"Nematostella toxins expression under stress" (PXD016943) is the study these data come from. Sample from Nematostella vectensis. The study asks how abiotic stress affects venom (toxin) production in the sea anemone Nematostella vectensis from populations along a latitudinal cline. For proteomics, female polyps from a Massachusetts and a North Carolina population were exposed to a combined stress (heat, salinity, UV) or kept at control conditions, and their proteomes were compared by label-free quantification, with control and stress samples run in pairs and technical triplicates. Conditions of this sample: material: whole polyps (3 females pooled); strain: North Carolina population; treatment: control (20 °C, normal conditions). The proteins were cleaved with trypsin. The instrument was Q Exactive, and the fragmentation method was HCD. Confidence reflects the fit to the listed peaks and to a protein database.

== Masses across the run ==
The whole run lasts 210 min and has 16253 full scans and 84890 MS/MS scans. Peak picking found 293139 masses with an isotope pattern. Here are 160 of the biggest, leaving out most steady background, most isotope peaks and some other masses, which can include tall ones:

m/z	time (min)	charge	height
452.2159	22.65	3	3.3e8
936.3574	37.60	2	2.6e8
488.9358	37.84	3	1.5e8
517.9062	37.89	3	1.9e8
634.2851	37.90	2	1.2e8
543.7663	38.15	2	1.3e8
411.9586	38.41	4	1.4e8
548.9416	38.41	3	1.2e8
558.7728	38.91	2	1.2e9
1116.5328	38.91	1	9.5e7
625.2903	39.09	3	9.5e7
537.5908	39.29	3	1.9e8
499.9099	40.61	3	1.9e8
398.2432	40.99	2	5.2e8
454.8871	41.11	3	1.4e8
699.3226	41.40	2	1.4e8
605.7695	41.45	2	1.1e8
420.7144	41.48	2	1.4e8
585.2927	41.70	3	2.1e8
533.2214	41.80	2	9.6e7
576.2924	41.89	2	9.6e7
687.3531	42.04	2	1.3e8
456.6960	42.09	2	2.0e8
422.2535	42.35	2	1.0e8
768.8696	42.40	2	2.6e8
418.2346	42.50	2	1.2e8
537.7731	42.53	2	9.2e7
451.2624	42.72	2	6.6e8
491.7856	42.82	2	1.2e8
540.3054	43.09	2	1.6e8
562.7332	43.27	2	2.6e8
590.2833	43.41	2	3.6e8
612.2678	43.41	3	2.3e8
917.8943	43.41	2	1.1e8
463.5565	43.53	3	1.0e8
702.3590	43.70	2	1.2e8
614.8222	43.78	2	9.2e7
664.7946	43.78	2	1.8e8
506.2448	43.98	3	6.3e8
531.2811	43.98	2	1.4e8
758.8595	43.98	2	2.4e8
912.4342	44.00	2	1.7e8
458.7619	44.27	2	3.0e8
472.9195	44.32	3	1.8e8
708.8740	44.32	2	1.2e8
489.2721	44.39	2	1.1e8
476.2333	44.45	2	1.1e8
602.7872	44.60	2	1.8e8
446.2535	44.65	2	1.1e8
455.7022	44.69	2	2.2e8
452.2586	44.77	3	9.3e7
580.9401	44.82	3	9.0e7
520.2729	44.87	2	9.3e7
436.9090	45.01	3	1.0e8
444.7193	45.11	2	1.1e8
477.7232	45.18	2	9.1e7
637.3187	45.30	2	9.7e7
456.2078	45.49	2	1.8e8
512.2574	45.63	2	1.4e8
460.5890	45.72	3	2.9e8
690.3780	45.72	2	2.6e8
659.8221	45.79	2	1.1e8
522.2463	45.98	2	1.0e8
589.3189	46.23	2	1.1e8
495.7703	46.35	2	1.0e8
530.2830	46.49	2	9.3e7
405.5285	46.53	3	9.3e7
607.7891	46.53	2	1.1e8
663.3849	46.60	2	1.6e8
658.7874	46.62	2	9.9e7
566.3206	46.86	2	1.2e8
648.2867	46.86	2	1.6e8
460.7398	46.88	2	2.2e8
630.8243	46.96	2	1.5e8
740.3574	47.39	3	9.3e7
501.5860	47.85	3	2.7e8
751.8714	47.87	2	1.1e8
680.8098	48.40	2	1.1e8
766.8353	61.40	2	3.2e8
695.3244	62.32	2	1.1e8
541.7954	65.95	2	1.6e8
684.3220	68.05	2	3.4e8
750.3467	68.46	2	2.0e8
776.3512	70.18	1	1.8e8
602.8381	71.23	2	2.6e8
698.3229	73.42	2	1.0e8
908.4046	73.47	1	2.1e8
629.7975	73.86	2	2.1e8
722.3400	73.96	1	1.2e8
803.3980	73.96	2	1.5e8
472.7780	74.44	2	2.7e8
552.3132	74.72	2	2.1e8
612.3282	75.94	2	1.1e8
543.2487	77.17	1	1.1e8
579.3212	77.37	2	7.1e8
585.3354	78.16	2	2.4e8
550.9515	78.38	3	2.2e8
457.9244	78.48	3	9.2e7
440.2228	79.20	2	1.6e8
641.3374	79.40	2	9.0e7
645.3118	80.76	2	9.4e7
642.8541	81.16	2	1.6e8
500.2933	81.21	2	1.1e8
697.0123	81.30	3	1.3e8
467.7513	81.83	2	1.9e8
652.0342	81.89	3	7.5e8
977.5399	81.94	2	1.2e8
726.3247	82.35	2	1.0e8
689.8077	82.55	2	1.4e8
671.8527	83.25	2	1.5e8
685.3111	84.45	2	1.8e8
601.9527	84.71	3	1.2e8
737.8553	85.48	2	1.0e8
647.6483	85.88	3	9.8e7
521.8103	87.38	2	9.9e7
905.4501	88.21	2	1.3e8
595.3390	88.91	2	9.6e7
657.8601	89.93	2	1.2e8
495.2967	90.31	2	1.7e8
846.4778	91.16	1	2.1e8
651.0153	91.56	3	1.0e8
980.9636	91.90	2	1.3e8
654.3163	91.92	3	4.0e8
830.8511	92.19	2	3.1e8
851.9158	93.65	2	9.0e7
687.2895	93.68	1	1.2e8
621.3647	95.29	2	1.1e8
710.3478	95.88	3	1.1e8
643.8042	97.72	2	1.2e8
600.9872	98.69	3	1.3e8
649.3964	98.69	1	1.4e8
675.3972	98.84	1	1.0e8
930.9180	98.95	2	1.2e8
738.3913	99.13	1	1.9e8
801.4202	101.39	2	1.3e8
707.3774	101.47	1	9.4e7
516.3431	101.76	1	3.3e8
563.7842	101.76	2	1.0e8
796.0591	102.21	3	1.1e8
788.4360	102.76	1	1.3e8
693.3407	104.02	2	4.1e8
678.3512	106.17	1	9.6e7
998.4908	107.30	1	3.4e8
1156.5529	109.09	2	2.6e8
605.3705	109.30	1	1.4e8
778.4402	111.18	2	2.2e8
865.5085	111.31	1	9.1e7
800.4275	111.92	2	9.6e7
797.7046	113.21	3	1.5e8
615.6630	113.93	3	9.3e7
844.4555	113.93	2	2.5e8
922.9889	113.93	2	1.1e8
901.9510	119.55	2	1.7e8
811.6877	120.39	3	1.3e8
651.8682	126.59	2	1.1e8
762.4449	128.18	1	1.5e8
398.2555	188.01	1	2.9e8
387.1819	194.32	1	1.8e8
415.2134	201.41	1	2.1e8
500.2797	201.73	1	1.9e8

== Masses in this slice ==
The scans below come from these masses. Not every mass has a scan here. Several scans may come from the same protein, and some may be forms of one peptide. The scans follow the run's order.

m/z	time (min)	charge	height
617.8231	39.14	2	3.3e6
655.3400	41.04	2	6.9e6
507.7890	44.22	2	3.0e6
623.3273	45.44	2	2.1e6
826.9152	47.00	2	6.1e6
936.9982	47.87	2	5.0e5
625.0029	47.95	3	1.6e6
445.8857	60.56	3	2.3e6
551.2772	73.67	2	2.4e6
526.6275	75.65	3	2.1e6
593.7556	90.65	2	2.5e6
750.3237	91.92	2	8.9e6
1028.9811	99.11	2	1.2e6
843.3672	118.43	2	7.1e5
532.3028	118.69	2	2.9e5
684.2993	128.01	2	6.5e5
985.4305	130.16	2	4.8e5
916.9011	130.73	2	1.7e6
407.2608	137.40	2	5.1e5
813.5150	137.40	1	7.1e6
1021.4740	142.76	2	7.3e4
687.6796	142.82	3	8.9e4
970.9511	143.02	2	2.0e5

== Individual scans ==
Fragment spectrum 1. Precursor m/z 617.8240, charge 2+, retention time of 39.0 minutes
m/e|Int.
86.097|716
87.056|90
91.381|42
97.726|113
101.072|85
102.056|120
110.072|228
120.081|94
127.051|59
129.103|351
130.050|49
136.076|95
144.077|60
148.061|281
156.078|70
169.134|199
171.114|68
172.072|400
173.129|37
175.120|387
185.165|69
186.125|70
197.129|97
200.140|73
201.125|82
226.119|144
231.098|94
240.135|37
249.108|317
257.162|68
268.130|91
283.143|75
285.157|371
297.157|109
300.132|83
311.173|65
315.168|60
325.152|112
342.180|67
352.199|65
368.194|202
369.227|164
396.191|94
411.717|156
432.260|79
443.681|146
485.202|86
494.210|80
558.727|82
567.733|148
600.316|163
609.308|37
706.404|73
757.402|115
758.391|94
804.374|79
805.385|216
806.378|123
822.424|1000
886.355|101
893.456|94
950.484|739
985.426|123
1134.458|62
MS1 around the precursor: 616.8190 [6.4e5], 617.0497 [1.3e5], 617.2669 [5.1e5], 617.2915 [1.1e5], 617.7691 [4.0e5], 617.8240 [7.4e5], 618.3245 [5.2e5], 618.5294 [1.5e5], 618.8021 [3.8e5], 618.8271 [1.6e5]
Fragment annotation:
immonium L/I 86.097
a_1 87.056
a_2 144.077
int. GI 171.114
b_2 172.072
y_1 175.120
int. GAP 226.119
int. APA 240.135
a_3 257.162
b_3-NH3 268.130
int. PAN 283.143
b_3 285.157
int. GAPA 297.157
b_4-NH3 325.152
b_4 342.180
y_3-NH3 352.199
y_3 369.227
b_5-NH3 396.191
y_8^2 411.717
precursor-NH3^2 609.308
y_8 822.424
y_9 893.456
y_10 950.484
Possible peptides:
  NGIGAPANGNPPR (confidence 99%)
Protein: GH18 domain-containing protein (NEMVEDRAFT_v1g177213, A7RFM3)

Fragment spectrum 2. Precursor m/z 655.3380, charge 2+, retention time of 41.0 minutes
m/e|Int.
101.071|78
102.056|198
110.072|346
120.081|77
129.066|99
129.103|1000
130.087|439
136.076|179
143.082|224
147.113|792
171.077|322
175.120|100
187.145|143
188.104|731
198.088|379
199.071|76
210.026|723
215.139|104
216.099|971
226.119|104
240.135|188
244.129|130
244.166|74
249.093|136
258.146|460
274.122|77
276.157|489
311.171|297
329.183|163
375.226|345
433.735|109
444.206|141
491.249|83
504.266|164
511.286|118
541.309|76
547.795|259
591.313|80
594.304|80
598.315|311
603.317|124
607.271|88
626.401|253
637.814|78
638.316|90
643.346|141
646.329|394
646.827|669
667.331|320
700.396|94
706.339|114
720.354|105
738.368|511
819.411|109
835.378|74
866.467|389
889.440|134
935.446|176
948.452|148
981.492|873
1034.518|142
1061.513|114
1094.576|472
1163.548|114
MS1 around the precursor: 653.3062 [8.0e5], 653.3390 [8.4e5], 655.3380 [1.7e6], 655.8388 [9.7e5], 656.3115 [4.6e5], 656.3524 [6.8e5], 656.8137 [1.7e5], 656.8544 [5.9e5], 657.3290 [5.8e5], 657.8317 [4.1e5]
Fragment annotation:
immonium E 102.056
y_1-H2O 129.103
y_1-NH3 130.087
immonium Y 136.076
y_1 147.113
int. TI-CO 187.145
a_2 188.104
b_2-H2O 198.088
b_2-NH3 199.071
int. TI 215.139
b_2 216.099
int. DK 244.129
y_2-H2O 258.146
y_2 276.157
b_3-H2O 311.171
b_3 329.183
y_3 375.226
y_7^2 433.735
b_4 444.206
y_8^2 491.249
y_4 504.266
y_9^2 547.795
y_10^2 598.315
b_6 643.346
precursor-H2O^2 646.329
precursor-NH3^2 646.827
y_5 667.331
y_6-H2O 720.354
y_6 738.368
y_7 866.467
b_8 935.446
y_8 981.492
b_9 1034.518
y_9 1094.576
Possible peptides:
  NTIDKAYEVEK (confidence 99%)
Protein: GH18 domain-containing protein (NEMVEDRAFT_v1g177213, A7RFM3)

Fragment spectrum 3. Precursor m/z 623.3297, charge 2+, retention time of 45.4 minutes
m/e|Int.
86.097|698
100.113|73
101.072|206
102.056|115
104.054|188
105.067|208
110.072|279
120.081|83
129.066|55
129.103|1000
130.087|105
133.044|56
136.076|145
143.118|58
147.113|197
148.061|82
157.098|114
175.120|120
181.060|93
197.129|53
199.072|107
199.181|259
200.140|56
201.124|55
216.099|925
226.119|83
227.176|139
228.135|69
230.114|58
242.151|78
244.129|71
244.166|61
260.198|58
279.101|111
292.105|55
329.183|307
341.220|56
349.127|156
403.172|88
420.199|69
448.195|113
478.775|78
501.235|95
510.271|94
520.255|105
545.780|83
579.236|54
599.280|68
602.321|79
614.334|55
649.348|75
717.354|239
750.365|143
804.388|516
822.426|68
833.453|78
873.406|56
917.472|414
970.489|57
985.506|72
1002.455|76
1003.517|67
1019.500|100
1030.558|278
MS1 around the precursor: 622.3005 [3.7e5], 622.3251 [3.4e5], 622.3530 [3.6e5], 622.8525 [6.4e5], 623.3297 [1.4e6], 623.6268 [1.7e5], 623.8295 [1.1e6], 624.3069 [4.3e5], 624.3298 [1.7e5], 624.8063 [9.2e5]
Fragment annotation:
immonium L/I 86.097
immonium E 102.056
y_1 175.120
b_2-NH3 199.072
b_2 216.099
int. GAL 242.151
b_3 329.183
y_8 917.472
y_9 1030.558
Possible peptides:
  TNIEKDGALER (confidence 30%)
Protein: UVR domain-containing protein (NEMVEDRAFT_v1g156990, A8DW29), if the peptide is right

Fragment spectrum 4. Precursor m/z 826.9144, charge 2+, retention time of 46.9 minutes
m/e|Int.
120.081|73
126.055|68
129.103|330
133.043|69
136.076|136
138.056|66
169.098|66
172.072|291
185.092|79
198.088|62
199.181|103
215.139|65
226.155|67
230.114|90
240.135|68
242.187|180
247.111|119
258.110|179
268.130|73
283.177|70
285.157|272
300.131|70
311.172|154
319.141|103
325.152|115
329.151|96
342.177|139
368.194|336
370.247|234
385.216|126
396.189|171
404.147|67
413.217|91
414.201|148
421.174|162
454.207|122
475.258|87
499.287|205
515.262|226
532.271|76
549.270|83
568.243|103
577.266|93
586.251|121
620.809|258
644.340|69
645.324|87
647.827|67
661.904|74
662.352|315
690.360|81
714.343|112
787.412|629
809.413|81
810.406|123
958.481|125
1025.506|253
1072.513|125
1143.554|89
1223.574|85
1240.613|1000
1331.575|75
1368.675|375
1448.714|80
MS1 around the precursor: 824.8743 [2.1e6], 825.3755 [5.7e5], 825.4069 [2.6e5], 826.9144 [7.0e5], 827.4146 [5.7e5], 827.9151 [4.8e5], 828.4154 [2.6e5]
Against scan 1, this peptide measures about 418.18 Da heavier. Recurring here: that scan's b_2, b_3 and b_4. Moved by the same mass, divided by the ion's charge: scan 1's y_3 to 787.412 (y_7 here), y_8 to 1240.613 (y_12 here), y_8^2 to 620.809 (y_12^2 here), y_10 to 1368.675 (y_14 here).
Fragment annotation:
immonium Y 136.076
int. AP 169.098
b_2 172.072
int. APA 240.135
b_3-NH3 268.130
b_3 285.157
b_4-NH3 325.152
b_4 342.177
b_5-NH3 396.189
b_5 413.217
int. PANGN 454.207
y_12^2 620.809
y_6 690.360
y_7 787.412
y_9 958.481
y_10 1072.513
y_11 1143.554
y_12-NH3 1223.574
y_12 1240.613
y_14 1368.675
Possible peptides:
  NGIGAPANGNPPRGPYT (confidence 99%)
Protein: GH18 domain-containing protein (NEMVEDRAFT_v1g177213, A7RFM3)

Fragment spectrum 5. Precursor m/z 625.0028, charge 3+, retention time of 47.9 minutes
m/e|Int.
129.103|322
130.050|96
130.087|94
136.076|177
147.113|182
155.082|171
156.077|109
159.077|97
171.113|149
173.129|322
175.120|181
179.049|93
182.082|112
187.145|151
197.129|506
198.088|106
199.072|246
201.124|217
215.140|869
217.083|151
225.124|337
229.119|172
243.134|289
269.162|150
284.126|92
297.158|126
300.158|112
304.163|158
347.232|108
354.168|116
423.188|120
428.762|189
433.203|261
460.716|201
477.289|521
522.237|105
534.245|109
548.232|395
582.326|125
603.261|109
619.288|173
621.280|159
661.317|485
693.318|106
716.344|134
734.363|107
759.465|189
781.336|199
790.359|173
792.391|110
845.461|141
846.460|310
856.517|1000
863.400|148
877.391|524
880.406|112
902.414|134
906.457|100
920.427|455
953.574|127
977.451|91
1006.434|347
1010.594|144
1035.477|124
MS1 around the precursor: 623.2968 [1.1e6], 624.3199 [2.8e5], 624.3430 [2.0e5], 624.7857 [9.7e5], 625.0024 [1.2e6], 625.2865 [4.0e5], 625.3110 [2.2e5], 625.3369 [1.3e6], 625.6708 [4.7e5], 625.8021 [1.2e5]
Fragment annotation:
y_1-H2O 129.103
y_1-NH3 130.087
y_1 147.113
b_2 159.077
int. EGP 284.126
int. LEG 300.158
y_3 347.232
y_8^2 428.762
b_9^2 460.716
y_9^2 477.289
b_5 534.245
b_6-H2O 603.261
b_6 621.280
b_7 734.363
y_7 759.465
y_8 856.517
b_8 863.400
b_9-H2O 902.414
b_9 920.427
y_9 953.574
y_10 1010.594
Possible peptides:
  TGHHTSLEGPPGEILTVK (confidence 99%)
Protein: GH18 domain-containing protein (NEMVEDRAFT_v1g177213, A7RFM3)

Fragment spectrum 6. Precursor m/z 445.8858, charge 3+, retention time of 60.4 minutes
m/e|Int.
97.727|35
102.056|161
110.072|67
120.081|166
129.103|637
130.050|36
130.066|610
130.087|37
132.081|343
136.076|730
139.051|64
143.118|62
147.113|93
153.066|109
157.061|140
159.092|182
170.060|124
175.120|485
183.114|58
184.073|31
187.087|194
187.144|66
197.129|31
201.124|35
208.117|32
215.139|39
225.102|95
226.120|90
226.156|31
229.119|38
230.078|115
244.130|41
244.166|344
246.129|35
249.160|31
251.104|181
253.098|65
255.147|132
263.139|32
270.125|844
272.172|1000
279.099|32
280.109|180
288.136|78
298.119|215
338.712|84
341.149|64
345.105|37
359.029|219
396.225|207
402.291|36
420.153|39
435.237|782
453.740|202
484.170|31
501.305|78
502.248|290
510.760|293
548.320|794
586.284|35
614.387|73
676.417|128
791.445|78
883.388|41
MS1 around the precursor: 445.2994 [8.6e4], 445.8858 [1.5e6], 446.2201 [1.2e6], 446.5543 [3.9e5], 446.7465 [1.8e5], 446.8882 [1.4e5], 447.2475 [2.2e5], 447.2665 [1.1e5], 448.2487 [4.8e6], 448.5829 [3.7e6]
Fragment annotation:
a_1 102.056
immonium Y 136.076
immonium W 159.092
y_1 175.120
int. ND 230.078
int. DK 244.130
y_2-NH3 255.147
y_2 272.172
a_2 288.136
b_2-H2O 298.119
y_5^2 338.712
int. NDD 345.105
y_6^2 396.225
y_3 435.237
y_7^2 453.740
y_8-NH3^2 502.248
y_8^2 510.760
y_4 548.320
y_5 676.417
y_6 791.445
Possible peptides:
  EWNDDKLYPR (confidence 99%)
Protein: GH18 domain-containing protein (NEMVEDRAFT_v1g177213, A7RFM3)

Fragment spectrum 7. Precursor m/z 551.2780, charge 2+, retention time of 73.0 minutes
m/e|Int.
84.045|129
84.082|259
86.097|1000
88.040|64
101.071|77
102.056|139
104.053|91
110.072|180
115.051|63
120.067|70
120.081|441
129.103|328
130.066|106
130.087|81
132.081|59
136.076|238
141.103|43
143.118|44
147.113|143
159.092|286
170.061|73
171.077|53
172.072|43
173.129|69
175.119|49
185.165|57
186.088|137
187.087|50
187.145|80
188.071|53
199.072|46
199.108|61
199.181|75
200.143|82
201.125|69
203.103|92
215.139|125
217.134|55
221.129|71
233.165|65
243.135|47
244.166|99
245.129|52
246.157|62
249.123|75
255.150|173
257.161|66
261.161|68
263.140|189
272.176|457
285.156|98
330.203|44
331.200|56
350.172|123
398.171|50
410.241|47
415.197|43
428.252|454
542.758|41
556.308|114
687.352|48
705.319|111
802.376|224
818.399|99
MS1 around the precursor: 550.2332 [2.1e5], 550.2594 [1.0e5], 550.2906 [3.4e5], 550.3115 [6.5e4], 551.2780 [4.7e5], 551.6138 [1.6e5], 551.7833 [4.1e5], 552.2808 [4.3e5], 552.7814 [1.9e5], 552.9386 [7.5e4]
Fragment annotation:
immonium K-NH3 84.082
immonium L/I 86.097
immonium D 88.040
immonium M 104.053
y_1-H2O 129.103
y_1-NH3 130.087
y_1 147.113
immonium W 159.092
a_2 272.176
y_3 331.200
y_4-H2O 410.241
b_3 415.197
y_4 428.252
precursor-NH3^2 542.758
y_6 556.308
y_7 687.352
y_8 802.376
Possible peptides:
  WIDMGAPPSK (confidence 99%)
Protein: GH18 domain-containing protein (NEMVEDRAFT_v1g177213, A7RFM3)

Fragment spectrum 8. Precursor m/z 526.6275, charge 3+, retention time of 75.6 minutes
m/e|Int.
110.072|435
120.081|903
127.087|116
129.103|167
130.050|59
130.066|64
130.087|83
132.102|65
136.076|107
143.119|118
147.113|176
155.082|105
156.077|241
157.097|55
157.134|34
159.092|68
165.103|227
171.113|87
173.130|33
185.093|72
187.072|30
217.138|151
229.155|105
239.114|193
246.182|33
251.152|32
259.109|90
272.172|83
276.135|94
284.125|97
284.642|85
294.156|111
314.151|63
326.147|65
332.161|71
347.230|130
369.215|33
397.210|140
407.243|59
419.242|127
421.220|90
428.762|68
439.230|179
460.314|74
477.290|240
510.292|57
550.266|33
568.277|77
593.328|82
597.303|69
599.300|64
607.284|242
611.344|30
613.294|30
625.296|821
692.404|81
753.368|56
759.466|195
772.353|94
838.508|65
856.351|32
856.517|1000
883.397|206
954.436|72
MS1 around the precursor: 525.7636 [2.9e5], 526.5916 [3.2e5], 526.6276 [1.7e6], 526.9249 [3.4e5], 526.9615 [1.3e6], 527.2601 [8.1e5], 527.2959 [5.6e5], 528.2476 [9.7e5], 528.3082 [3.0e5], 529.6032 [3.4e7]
Compared with scan 5, this peptide measures about 295.13 Da lighter. Recurring here: scan 5's y_1, y_3, y_7, y_8, y_8^2 and y_9^2. Moved by the same mass: that scan's b_5 to 239.114 (b_2 here), b_6 to 326.147 (b_3 here), b_7 to 439.230 (b_4 here), b_8 to 568.277 (b_5 here), b_9 to 625.296 (b_6 here).
Fragment annotation:
immonium H 110.072
int. GP-CO 127.087
y_1-H2O 129.103
y_1-NH3 130.087
y_1 147.113
int. GP 155.082
int. EG 187.072
y_2-NH3 229.155
b_2 239.114
y_2 246.182
int. EGP 284.125
b_5^2 284.642
b_3 326.147
y_3 347.230
int. LEGP 397.210
b_4-H2O 421.220
y_8^2 428.762
b_4 439.230
y_4 460.314
y_9^2 477.290
int. PGEIL 510.292
b_5-H2O 550.266
b_5 568.277
a_6 597.303
b_6-H2O 607.284
int. PGEILT 611.344
b_6 625.296
y_7 759.466
y_8-H2O 838.508
y_8 856.517
Possible peptides:
  HTSLEGPPGEILTVK (confidence 99%)
Protein: GH18 domain-containing protein (NEMVEDRAFT_v1g177213, A7RFM3)

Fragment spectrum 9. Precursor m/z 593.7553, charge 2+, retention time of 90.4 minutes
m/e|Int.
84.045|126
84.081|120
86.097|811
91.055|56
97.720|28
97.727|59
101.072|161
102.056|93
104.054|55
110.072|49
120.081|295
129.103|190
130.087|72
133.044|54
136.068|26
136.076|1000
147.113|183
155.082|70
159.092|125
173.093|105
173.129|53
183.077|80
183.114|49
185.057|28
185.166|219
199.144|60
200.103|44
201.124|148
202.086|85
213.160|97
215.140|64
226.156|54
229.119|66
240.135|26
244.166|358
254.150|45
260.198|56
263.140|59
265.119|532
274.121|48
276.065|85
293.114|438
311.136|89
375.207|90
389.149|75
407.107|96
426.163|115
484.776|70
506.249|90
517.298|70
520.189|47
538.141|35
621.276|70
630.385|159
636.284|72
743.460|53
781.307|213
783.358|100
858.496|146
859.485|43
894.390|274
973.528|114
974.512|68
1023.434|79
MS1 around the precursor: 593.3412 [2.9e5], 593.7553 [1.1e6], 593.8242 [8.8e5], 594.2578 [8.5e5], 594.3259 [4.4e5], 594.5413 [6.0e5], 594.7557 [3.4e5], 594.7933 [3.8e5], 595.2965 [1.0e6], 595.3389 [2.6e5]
Fragment annotation:
immonium E-H2O 84.045
immonium K-NH3 84.081
immonium L/I 86.097
immonium E 102.056
immonium M 104.054
y_1-H2O 129.103
y_1-NH3 130.087
immonium C(cam) 133.044
immonium Y 136.076
y_1 147.113
y_2-H2O 226.156
y_2 244.166
a_2 265.119
int. IC(cam) 274.121
int. C(cam)D 276.065
b_2 293.114
y_3 375.207
int. IC(cam)D 389.149
int. C(cam)DM 407.107
y_4 506.249
int. IC(cam)DM 520.189
y_5 621.276
y_6 781.307
y_7 894.390
y_8 1023.434
Possible peptides:
  YEIC(cam)DMMPK (confidence 99%)
Protein: GH18 domain-containing protein (NEMVEDRAFT_v1g177213, A7RFM3)

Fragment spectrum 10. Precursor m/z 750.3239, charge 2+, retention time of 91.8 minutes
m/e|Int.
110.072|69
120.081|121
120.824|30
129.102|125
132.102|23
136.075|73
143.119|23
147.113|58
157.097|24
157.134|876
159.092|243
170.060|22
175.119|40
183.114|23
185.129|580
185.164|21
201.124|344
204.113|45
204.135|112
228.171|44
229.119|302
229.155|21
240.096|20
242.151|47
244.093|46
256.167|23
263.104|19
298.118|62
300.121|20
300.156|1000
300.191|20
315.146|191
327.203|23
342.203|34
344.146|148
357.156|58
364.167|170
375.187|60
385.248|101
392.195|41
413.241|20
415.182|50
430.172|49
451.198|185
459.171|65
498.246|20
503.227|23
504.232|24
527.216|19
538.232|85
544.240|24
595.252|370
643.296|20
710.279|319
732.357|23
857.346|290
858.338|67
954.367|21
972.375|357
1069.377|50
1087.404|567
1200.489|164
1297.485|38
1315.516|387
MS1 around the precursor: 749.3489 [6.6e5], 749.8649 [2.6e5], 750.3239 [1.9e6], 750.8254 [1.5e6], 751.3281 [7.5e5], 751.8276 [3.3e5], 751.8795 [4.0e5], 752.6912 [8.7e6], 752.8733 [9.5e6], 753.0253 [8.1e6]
Fragment annotation:
immonium F 120.081
y_1-H2O 129.102
y_1 147.113
a_2 157.134
b_2 185.129
int. LD-CO 201.124
y_2 204.135
int. LD 229.119
int. DF 263.104
b_3 300.156
int. LDL 342.203
int. DLD 344.146
y_3 364.167
a_4 385.248
b_4 413.241
y_4 451.198
int. DLDD 459.171
y_5 538.232
y_6 595.252
b_6 643.296
y_7 710.279
y_8 857.346
y_9-H2O 954.367
y_9 972.375
y_10 1087.404
y_11 1200.489
y_12 1315.516
Possible peptides:
  ALDLDDFDGSSC(cam)GK (confidence 99%)
Protein: GH18 domain-containing protein (NEMVEDRAFT_v1g177213, A7RFM3)

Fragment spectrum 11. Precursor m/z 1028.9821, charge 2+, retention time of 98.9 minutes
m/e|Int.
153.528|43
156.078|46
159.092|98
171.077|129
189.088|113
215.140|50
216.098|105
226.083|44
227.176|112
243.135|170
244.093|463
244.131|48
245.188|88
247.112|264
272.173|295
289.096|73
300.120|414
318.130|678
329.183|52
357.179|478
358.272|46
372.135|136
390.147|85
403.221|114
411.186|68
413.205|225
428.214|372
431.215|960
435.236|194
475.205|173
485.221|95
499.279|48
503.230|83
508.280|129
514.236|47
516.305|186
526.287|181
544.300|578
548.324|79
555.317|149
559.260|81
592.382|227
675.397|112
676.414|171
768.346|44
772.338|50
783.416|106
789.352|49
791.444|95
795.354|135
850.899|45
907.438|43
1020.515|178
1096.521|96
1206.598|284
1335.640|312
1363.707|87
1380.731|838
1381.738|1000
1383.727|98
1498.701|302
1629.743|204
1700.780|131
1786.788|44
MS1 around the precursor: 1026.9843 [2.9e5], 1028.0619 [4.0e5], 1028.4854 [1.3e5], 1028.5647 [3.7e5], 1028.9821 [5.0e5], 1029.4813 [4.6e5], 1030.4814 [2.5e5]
Relative to scan 6, the neutral mass is about 721.31 Da heavier. Shared peaks include that scan's y_2, y_3, y_4, y_5 and y_6.
Fragment annotation:
immonium W 159.092
a_2 216.098
b_2-H2O 226.083
b_2 244.093
y_2 272.173
a_3 329.183
b_3 357.179
b_4-NH3 411.186
b_4 428.214
y_3 435.236
y_4 548.324
b_5 559.260
y_5 676.414
y_6 791.444
y_13^2 850.899
y_14^2 907.438
y_8 1020.515
y_9 1206.598
y_10 1335.640
y_11 1498.701
y_12 1629.743
y_13 1700.780
Possible peptides:
  NELAMYEWNDDKLYPR (confidence 99%)
Protein: GH18 domain-containing protein (NEMVEDRAFT_v1g177213, A7RFM3)

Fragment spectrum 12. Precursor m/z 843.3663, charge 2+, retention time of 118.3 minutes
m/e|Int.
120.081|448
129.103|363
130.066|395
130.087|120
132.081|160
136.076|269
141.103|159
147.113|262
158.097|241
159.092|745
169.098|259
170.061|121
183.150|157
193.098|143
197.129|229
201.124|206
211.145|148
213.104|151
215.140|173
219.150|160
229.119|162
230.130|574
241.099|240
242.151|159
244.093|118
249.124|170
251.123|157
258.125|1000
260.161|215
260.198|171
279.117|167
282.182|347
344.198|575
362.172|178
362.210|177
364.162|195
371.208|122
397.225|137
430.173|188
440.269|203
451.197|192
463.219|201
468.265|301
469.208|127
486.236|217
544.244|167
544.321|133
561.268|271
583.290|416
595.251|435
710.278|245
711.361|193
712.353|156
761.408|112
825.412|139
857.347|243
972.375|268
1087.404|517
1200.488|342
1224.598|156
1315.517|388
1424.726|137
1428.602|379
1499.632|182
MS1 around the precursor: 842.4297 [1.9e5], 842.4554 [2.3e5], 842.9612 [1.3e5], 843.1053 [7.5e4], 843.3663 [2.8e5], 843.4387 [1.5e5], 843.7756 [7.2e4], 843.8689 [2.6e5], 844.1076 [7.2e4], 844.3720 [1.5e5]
Compared with scan 10, this peptide measures about 186.08 Da heavier. Shared peaks include scan 10's y_4, y_6, y_7, y_8, y_9, y_10, y_11 and y_12. Moved by the same mass: scan 10's b_2 to 371.208 (b_3 here), b_3 to 486.236 (b_4 here).
Fragment annotation:
immonium F 120.081
y_1-H2O 129.103
y_1-NH3 130.087
y_1 147.113
immonium W 159.092
int. LD-CO 201.124
int. LD 229.119
a_2 230.130
b_2 258.125
y_3 364.162
b_3 371.208
y_4 451.197
b_4 486.236
y_6 595.251
y_7 710.278
y_8 857.347
y_9 972.375
y_10 1087.404
y_11 1200.488
y_12 1315.517
y_13 1428.602
y_14 1499.632
Possible peptides:
  WALDLDDFDGSSC(cam)GK (confidence 99%)
Protein: GH18 domain-containing protein (NEMVEDRAFT_v1g177213, A7RFM3)

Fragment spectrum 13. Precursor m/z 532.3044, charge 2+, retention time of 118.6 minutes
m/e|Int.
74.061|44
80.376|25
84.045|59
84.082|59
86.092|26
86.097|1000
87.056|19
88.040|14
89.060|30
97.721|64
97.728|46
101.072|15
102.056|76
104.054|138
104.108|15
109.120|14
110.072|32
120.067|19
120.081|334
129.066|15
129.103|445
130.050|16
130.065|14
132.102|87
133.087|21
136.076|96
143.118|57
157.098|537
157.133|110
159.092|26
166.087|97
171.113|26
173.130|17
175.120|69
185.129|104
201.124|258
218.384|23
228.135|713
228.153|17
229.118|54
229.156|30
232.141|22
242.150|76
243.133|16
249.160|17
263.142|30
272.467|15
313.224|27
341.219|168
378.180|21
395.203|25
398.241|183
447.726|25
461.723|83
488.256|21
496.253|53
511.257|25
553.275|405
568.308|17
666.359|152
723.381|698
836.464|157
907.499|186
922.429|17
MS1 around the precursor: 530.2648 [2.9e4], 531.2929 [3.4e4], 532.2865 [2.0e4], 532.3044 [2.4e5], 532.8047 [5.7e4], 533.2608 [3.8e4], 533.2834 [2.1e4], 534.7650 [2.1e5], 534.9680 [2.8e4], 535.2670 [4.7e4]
Fragment annotation:
immonium T 74.061
immonium L/I 86.097
a_1 129.103
immonium Y 136.076
int. LG-CO 143.118
b_1 157.098
int. AL-CO 157.133
int. LG 171.113
y_1 175.120
int. AL 185.129
b_2 228.135
y_2 232.141
int. ALG 242.150
a_3 313.224
b_3 341.219
y_3-NH3 378.180
y_3 395.203
b_4 398.241
y_4 496.253
y_5 553.275
y_6 666.359
y_7 723.381
y_8 836.464
y_9 907.499
Possible peptides:
  (carb)-IALGLGTYGR (confidence 90%)
Protein: GH18 domain-containing protein (NEMVEDRAFT_v1g177213, A7RFM3)

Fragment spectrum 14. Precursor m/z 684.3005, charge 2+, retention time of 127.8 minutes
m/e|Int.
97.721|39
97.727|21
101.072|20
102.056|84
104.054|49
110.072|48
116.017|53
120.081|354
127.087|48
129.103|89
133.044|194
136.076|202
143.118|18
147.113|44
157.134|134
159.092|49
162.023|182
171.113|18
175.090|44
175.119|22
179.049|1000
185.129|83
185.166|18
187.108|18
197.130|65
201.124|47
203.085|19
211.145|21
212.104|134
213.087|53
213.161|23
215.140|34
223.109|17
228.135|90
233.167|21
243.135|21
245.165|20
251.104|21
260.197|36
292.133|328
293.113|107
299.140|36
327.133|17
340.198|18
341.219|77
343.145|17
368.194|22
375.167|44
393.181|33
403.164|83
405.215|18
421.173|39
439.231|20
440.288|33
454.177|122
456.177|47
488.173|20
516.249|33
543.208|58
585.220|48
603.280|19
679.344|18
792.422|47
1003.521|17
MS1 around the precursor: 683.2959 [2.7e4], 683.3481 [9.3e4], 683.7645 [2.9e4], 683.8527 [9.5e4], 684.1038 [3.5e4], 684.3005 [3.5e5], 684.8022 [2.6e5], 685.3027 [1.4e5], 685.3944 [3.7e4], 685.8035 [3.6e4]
Fragment annotation:
a_1 102.056
immonium F 120.081
immonium C(cam) 133.044
immonium Y 136.076
y_1 179.049
int. LS 201.124
int. EI-CO 215.140
int. SY-CO 223.109
int. EI 243.135
int. SY 251.104
y_2 292.133
int. YE 293.113
int. YY-CO 299.140
int. YY 327.133
b_4-H2O 403.164
int. SGFL 405.215
b_4 421.173
int. YYE 456.177
b_5-H2O 516.249
int. SYYE 543.208
b_6-H2O 603.280
Possible peptides:
  ESGFLSYYEIC(cam) (confidence 50%)
Protein: GH18 domain-containing protein (NEMVEDRAFT_v1g177213, A7RFM3), if the peptide is right

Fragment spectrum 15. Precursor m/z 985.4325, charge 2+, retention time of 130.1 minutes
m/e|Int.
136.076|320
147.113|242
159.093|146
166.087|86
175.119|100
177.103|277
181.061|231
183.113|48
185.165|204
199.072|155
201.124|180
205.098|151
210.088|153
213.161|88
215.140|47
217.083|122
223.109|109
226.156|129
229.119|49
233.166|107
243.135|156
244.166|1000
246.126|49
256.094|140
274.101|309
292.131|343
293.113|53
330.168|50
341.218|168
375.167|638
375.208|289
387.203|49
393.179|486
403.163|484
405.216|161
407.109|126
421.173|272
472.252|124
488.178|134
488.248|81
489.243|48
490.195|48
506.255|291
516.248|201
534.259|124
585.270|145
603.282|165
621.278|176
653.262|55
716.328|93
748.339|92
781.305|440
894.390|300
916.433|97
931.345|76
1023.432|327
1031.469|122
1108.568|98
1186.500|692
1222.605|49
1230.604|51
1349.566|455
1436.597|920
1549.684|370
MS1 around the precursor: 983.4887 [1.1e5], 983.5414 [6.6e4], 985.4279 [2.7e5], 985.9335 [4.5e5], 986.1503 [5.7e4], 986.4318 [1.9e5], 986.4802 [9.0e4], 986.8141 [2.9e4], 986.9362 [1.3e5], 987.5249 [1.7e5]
Relative to scan 9, the neutral mass is about 783.35 Da heavier. Recurring here: that scan's y_1, y_2, y_3, y_4, y_6, y_7 and y_8.
Fragment annotation:
immonium Y 136.076
y_1 147.113
int. GF-CO 177.103
int. LS-H2O 183.113
b_2-H2O 199.072
int. LS 201.124
int. GF 205.098
int. EI-CO 215.140
b_2 217.083
y_2-H2O 226.156
int. EI 243.135
y_2 244.166
b_3-H2O 256.094
b_3 274.101
int. SGF 292.131
int. YE 293.113
y_3 375.208
a_4 393.179
b_4-H2O 403.163
int. SGFL 405.216
int. C(cam)DM 407.109
b_4 421.173
y_4 506.255
b_5-H2O 516.248
b_5 534.259
b_6-H2O 603.282
y_6 781.305
y_7 894.390
y_8 1023.432
y_9 1186.500
b_11 1349.566
y_11 1436.597
y_12 1549.684
Possible peptides:
  ESGFLSYYEIC(cam)DMMPK (confidence 99%)
Protein: GH18 domain-containing protein (NEMVEDRAFT_v1g177213, A7RFM3)

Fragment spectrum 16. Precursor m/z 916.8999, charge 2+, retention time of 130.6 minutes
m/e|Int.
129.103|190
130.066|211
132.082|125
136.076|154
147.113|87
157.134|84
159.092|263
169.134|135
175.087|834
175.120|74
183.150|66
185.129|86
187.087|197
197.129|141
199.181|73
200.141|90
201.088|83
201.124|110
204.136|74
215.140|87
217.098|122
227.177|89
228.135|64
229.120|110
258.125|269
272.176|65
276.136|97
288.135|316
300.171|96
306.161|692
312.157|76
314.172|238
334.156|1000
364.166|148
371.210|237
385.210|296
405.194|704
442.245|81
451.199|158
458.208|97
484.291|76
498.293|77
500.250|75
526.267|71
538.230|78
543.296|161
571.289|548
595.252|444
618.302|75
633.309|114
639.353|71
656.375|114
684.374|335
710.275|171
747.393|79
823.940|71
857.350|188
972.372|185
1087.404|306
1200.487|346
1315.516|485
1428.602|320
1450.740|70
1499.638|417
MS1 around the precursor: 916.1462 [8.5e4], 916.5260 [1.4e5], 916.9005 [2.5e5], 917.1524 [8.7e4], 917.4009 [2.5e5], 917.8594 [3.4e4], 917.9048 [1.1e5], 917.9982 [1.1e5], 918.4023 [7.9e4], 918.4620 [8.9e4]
Compared with scan 12, this peptide measures about 147.07 Da heavier. Recurring here: scan 12's y_7, y_8, y_9, y_10, y_11, y_12, y_13 and y_14. Moved by the same mass: scan 12's b_2 to 405.194 (b_3 here), b_4 to 633.309 (b_5 here).
Fragment annotation:
y_1-H2O 129.103
y_1 147.113
int. AL-CO 157.134
immonium W 159.092
int. AL 185.129
int. LD-CO 201.124
y_2 204.136
int. LD 229.120
int. WA 258.125
a_2 306.161
b_2 334.156
y_3 364.166
int. WAL 371.210
b_3 405.194
y_4 451.199
y_5 538.230
y_6 595.252
b_5 633.309
y_7 710.275
y_8 857.350
y_9 972.372
y_10 1087.404
y_11 1200.487
y_12 1315.516
y_13 1428.602
y_14 1499.638
Possible peptides:
  FWALDLDDFDGSSC(cam)GK (confidence 99%)
Protein: GH18 domain-containing protein (NEMVEDRAFT_v1g177213, A7RFM3)

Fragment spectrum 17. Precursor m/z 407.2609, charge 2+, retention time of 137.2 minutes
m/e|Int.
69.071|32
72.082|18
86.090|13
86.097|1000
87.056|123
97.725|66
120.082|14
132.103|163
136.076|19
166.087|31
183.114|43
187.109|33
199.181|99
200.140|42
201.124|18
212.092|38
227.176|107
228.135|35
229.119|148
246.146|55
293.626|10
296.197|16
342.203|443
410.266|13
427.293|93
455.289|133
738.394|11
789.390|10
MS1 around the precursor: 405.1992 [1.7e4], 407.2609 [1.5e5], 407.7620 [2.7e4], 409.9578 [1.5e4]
Fragment annotation:
immonium L/I 86.097
immonium N 87.056
y_1 132.103
a_2 199.181
b_2 227.176
y_2-H2O 228.135
y_2-NH3 229.119
y_2 246.146
b_3 342.203
a_4 427.293
b_4 455.289
Possible peptides:
  ILDLINL (confidence 95%)
Protein: GH18 domain-containing protein (NEMVEDRAFT_v1g177213, A7RFM3)

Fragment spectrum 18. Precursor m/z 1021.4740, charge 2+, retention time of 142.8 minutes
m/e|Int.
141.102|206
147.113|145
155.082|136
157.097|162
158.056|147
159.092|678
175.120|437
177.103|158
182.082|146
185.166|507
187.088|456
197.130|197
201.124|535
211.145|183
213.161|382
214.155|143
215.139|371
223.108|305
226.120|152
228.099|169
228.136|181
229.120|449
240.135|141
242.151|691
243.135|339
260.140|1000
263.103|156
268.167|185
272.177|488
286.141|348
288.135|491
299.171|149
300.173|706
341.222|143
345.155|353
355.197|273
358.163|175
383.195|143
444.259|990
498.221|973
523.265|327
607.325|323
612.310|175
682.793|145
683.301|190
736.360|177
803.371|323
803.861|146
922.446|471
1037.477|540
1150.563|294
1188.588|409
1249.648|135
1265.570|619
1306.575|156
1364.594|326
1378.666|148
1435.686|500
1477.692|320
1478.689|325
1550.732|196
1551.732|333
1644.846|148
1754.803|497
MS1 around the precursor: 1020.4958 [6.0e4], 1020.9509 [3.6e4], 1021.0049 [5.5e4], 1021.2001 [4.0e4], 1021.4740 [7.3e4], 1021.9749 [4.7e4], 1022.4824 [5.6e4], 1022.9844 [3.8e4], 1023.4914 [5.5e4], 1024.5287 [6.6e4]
Fragment annotation:
immonium W 159.092
y_1 175.120
a_2 260.140
int. DGL 286.141
b_2 288.135
b_3 345.155
y_4 444.259
y_5 607.325
y_6 736.360
y_7 922.446
y_8 1037.477
y_9 1150.563
y_10 1265.570
b_11 1306.575
y_11 1378.666
y_12 1435.686
y_13 1550.732
y_13 iso1 1551.732
y_15 1754.803
Possible peptides:
  TWGFDGLDLDWEYPATR (confidence 99%)
Protein: GH18 domain-containing protein (NEMVEDRAFT_v1g177213, A7RFM3)

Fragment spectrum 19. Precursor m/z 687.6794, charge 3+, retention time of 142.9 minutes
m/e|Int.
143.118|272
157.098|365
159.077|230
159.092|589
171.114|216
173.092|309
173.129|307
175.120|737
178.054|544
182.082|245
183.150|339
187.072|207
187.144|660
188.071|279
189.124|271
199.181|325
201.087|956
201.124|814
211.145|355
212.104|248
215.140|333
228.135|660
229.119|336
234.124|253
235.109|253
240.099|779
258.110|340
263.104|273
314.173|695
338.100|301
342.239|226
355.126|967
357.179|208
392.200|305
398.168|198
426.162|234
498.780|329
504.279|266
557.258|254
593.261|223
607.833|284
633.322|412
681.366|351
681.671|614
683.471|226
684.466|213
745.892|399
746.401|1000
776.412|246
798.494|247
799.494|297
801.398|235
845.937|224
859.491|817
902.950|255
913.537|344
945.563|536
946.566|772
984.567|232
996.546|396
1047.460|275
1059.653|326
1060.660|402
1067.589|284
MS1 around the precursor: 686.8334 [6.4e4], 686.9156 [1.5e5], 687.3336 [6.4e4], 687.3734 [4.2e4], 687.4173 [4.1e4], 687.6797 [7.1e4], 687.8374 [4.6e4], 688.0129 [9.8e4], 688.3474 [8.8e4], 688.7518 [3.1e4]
Fragment annotation:
y_1 175.120
b_2-NH3 240.099
b_3-NH3 355.126
b_4-NH3 426.162
y_8^2 498.780
y_4 504.279
y_10^2 607.833
y_5 633.322
y_11^2 681.366
precursor-H2O^3 681.671
y_12^2 745.892
y_6 746.401
y_13-NH3^2 801.398
y_7 859.491
y_15^2 902.950
y_8 996.546
b_9-H2O 1047.460
y_9 1067.589
Possible peptides:
  QQDAQEFFAHLLETIDR (confidence 99%)
Protein: Ubiquitin carboxyl-terminal hydrolase (NEMVEDRAFT_v1g78936, A7REZ3)

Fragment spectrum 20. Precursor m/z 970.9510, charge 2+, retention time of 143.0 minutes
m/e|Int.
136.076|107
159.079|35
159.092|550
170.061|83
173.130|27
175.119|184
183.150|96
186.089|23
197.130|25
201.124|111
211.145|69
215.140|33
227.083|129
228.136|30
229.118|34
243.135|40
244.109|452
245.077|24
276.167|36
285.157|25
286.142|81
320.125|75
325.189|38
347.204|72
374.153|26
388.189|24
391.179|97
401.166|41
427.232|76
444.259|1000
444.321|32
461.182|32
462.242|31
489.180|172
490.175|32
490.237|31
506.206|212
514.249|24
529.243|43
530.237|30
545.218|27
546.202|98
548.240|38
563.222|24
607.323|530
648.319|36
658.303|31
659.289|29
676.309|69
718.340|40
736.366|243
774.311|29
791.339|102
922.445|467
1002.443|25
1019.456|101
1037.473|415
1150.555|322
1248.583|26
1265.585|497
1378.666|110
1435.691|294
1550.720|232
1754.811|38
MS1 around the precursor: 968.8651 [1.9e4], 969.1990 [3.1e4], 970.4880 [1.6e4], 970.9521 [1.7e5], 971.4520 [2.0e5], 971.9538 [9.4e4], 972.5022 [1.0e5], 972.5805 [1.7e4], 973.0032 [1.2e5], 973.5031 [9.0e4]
Compared with scan 18, the neutral mass is about 101.05 Da lighter. Recurring here: scan 18's y_7, y_8, y_9, y_10, y_11, y_12, y_13 and y_15. Shifted by that mass: that scan's b_3 to 244.109 (b_2 here).
Fragment annotation:
immonium Y 136.076
immonium W 159.092
y_1 175.119
int. LD-CO 201.124
int. LD 229.118
b_2 244.109
y_2 276.167
int. DGL 286.142
int. GFD 320.125
y_3 347.204
b_3 391.179
int. DGLD 401.166
y_4-NH3 427.232
y_4 444.259
b_4 506.206
b_5-H2O 545.218
b_5 563.222
y_5 607.323
a_6 648.319
b_6-H2O 658.303
b_6 676.309
y_6 736.366
b_7 791.339
y_7 922.445
b_9 1019.456
y_8 1037.473
y_9 1150.555
y_10 1265.585
y_11 1378.666
y_12 1435.691
y_13 1550.720
y_15 1754.811
Possible peptides:
  WGFDGLDLDWEYPATR (confidence 99%)
Protein: GH18 domain-containing protein (NEMVEDRAFT_v1g177213, A7RFM3)

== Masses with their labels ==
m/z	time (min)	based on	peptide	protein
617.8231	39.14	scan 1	NGIGAPANGNPPR	GH18 domain-containing protein (A7RFM3)
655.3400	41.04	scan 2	NTIDKAYEVEK	GH18 domain-containing protein (A7RFM3)
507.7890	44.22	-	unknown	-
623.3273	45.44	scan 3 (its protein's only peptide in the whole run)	TNIEKDGALER (only a guess)	UVR domain-containing protein (A8DW29), if the peptide is right (rests on one peptide)
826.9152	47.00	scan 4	NGIGAPANGNPPRGPYT	GH18 domain-containing protein (A7RFM3)
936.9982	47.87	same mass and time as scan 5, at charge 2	TGHHTSLEGPPGEILTVK	GH18 domain-containing protein (A7RFM3)
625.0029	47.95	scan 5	TGHHTSLEGPPGEILTVK	GH18 domain-containing protein (A7RFM3)
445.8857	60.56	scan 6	EWNDDKLYPR	GH18 domain-containing protein (A7RFM3)
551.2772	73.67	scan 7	WIDMGAPPSK	GH18 domain-containing protein (A7RFM3)
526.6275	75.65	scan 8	HTSLEGPPGEILTVK	GH18 domain-containing protein (A7RFM3)
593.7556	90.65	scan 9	YEIC(cam)DMMPK	GH18 domain-containing protein (A7RFM3)
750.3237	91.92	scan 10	ALDLDDFDGSSC(cam)GK	GH18 domain-containing protein (A7RFM3)
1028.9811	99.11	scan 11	NELAMYEWNDDKLYPR	GH18 domain-containing protein (A7RFM3)
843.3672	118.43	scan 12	WALDLDDFDGSSC(cam)GK	GH18 domain-containing protein (A7RFM3)
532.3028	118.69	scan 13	(carb)-IALGLGTYGR	GH18 domain-containing protein (A7RFM3)
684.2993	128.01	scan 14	ESGFLSYYEIC(cam) (uncertain)	GH18 domain-containing protein (A7RFM3), if the peptide is right
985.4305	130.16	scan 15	ESGFLSYYEIC(cam)DMMPK	GH18 domain-containing protein (A7RFM3)
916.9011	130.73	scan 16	FWALDLDDFDGSSC(cam)GK	GH18 domain-containing protein (A7RFM3)
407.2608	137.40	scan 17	ILDLINL	GH18 domain-containing protein (A7RFM3)
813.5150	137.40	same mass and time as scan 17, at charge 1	ILDLINL	GH18 domain-containing protein (A7RFM3)
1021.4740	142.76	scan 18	TWGFDGLDLDWEYPATR	GH18 domain-containing protein (A7RFM3)
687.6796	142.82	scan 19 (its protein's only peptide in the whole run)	QQDAQEFFAHLLETIDR	Ubiquitin carboxyl-terminal hydrolase (A7REZ3) (rests on one peptide)
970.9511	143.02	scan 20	WGFDGLDLDWEYPATR	GH18 domain-containing protein (A7RFM3)

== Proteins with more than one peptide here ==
- Scans 1, 2, 4, 5, 6, 7, 8, 9, 10, 11, 12, 13, 15, 16, 17, 18 and 20: 17 peptides of GH18 domain-containing protein (NEMVEDRAFT_v1g177213, A7RFM3). These scans cover residues 62-77, 129-145, 190-200, 204-210, 223-240, 246-265, 275-291, 293-308 and 361-376 of its 474 residues. Scan 14 may belong here too.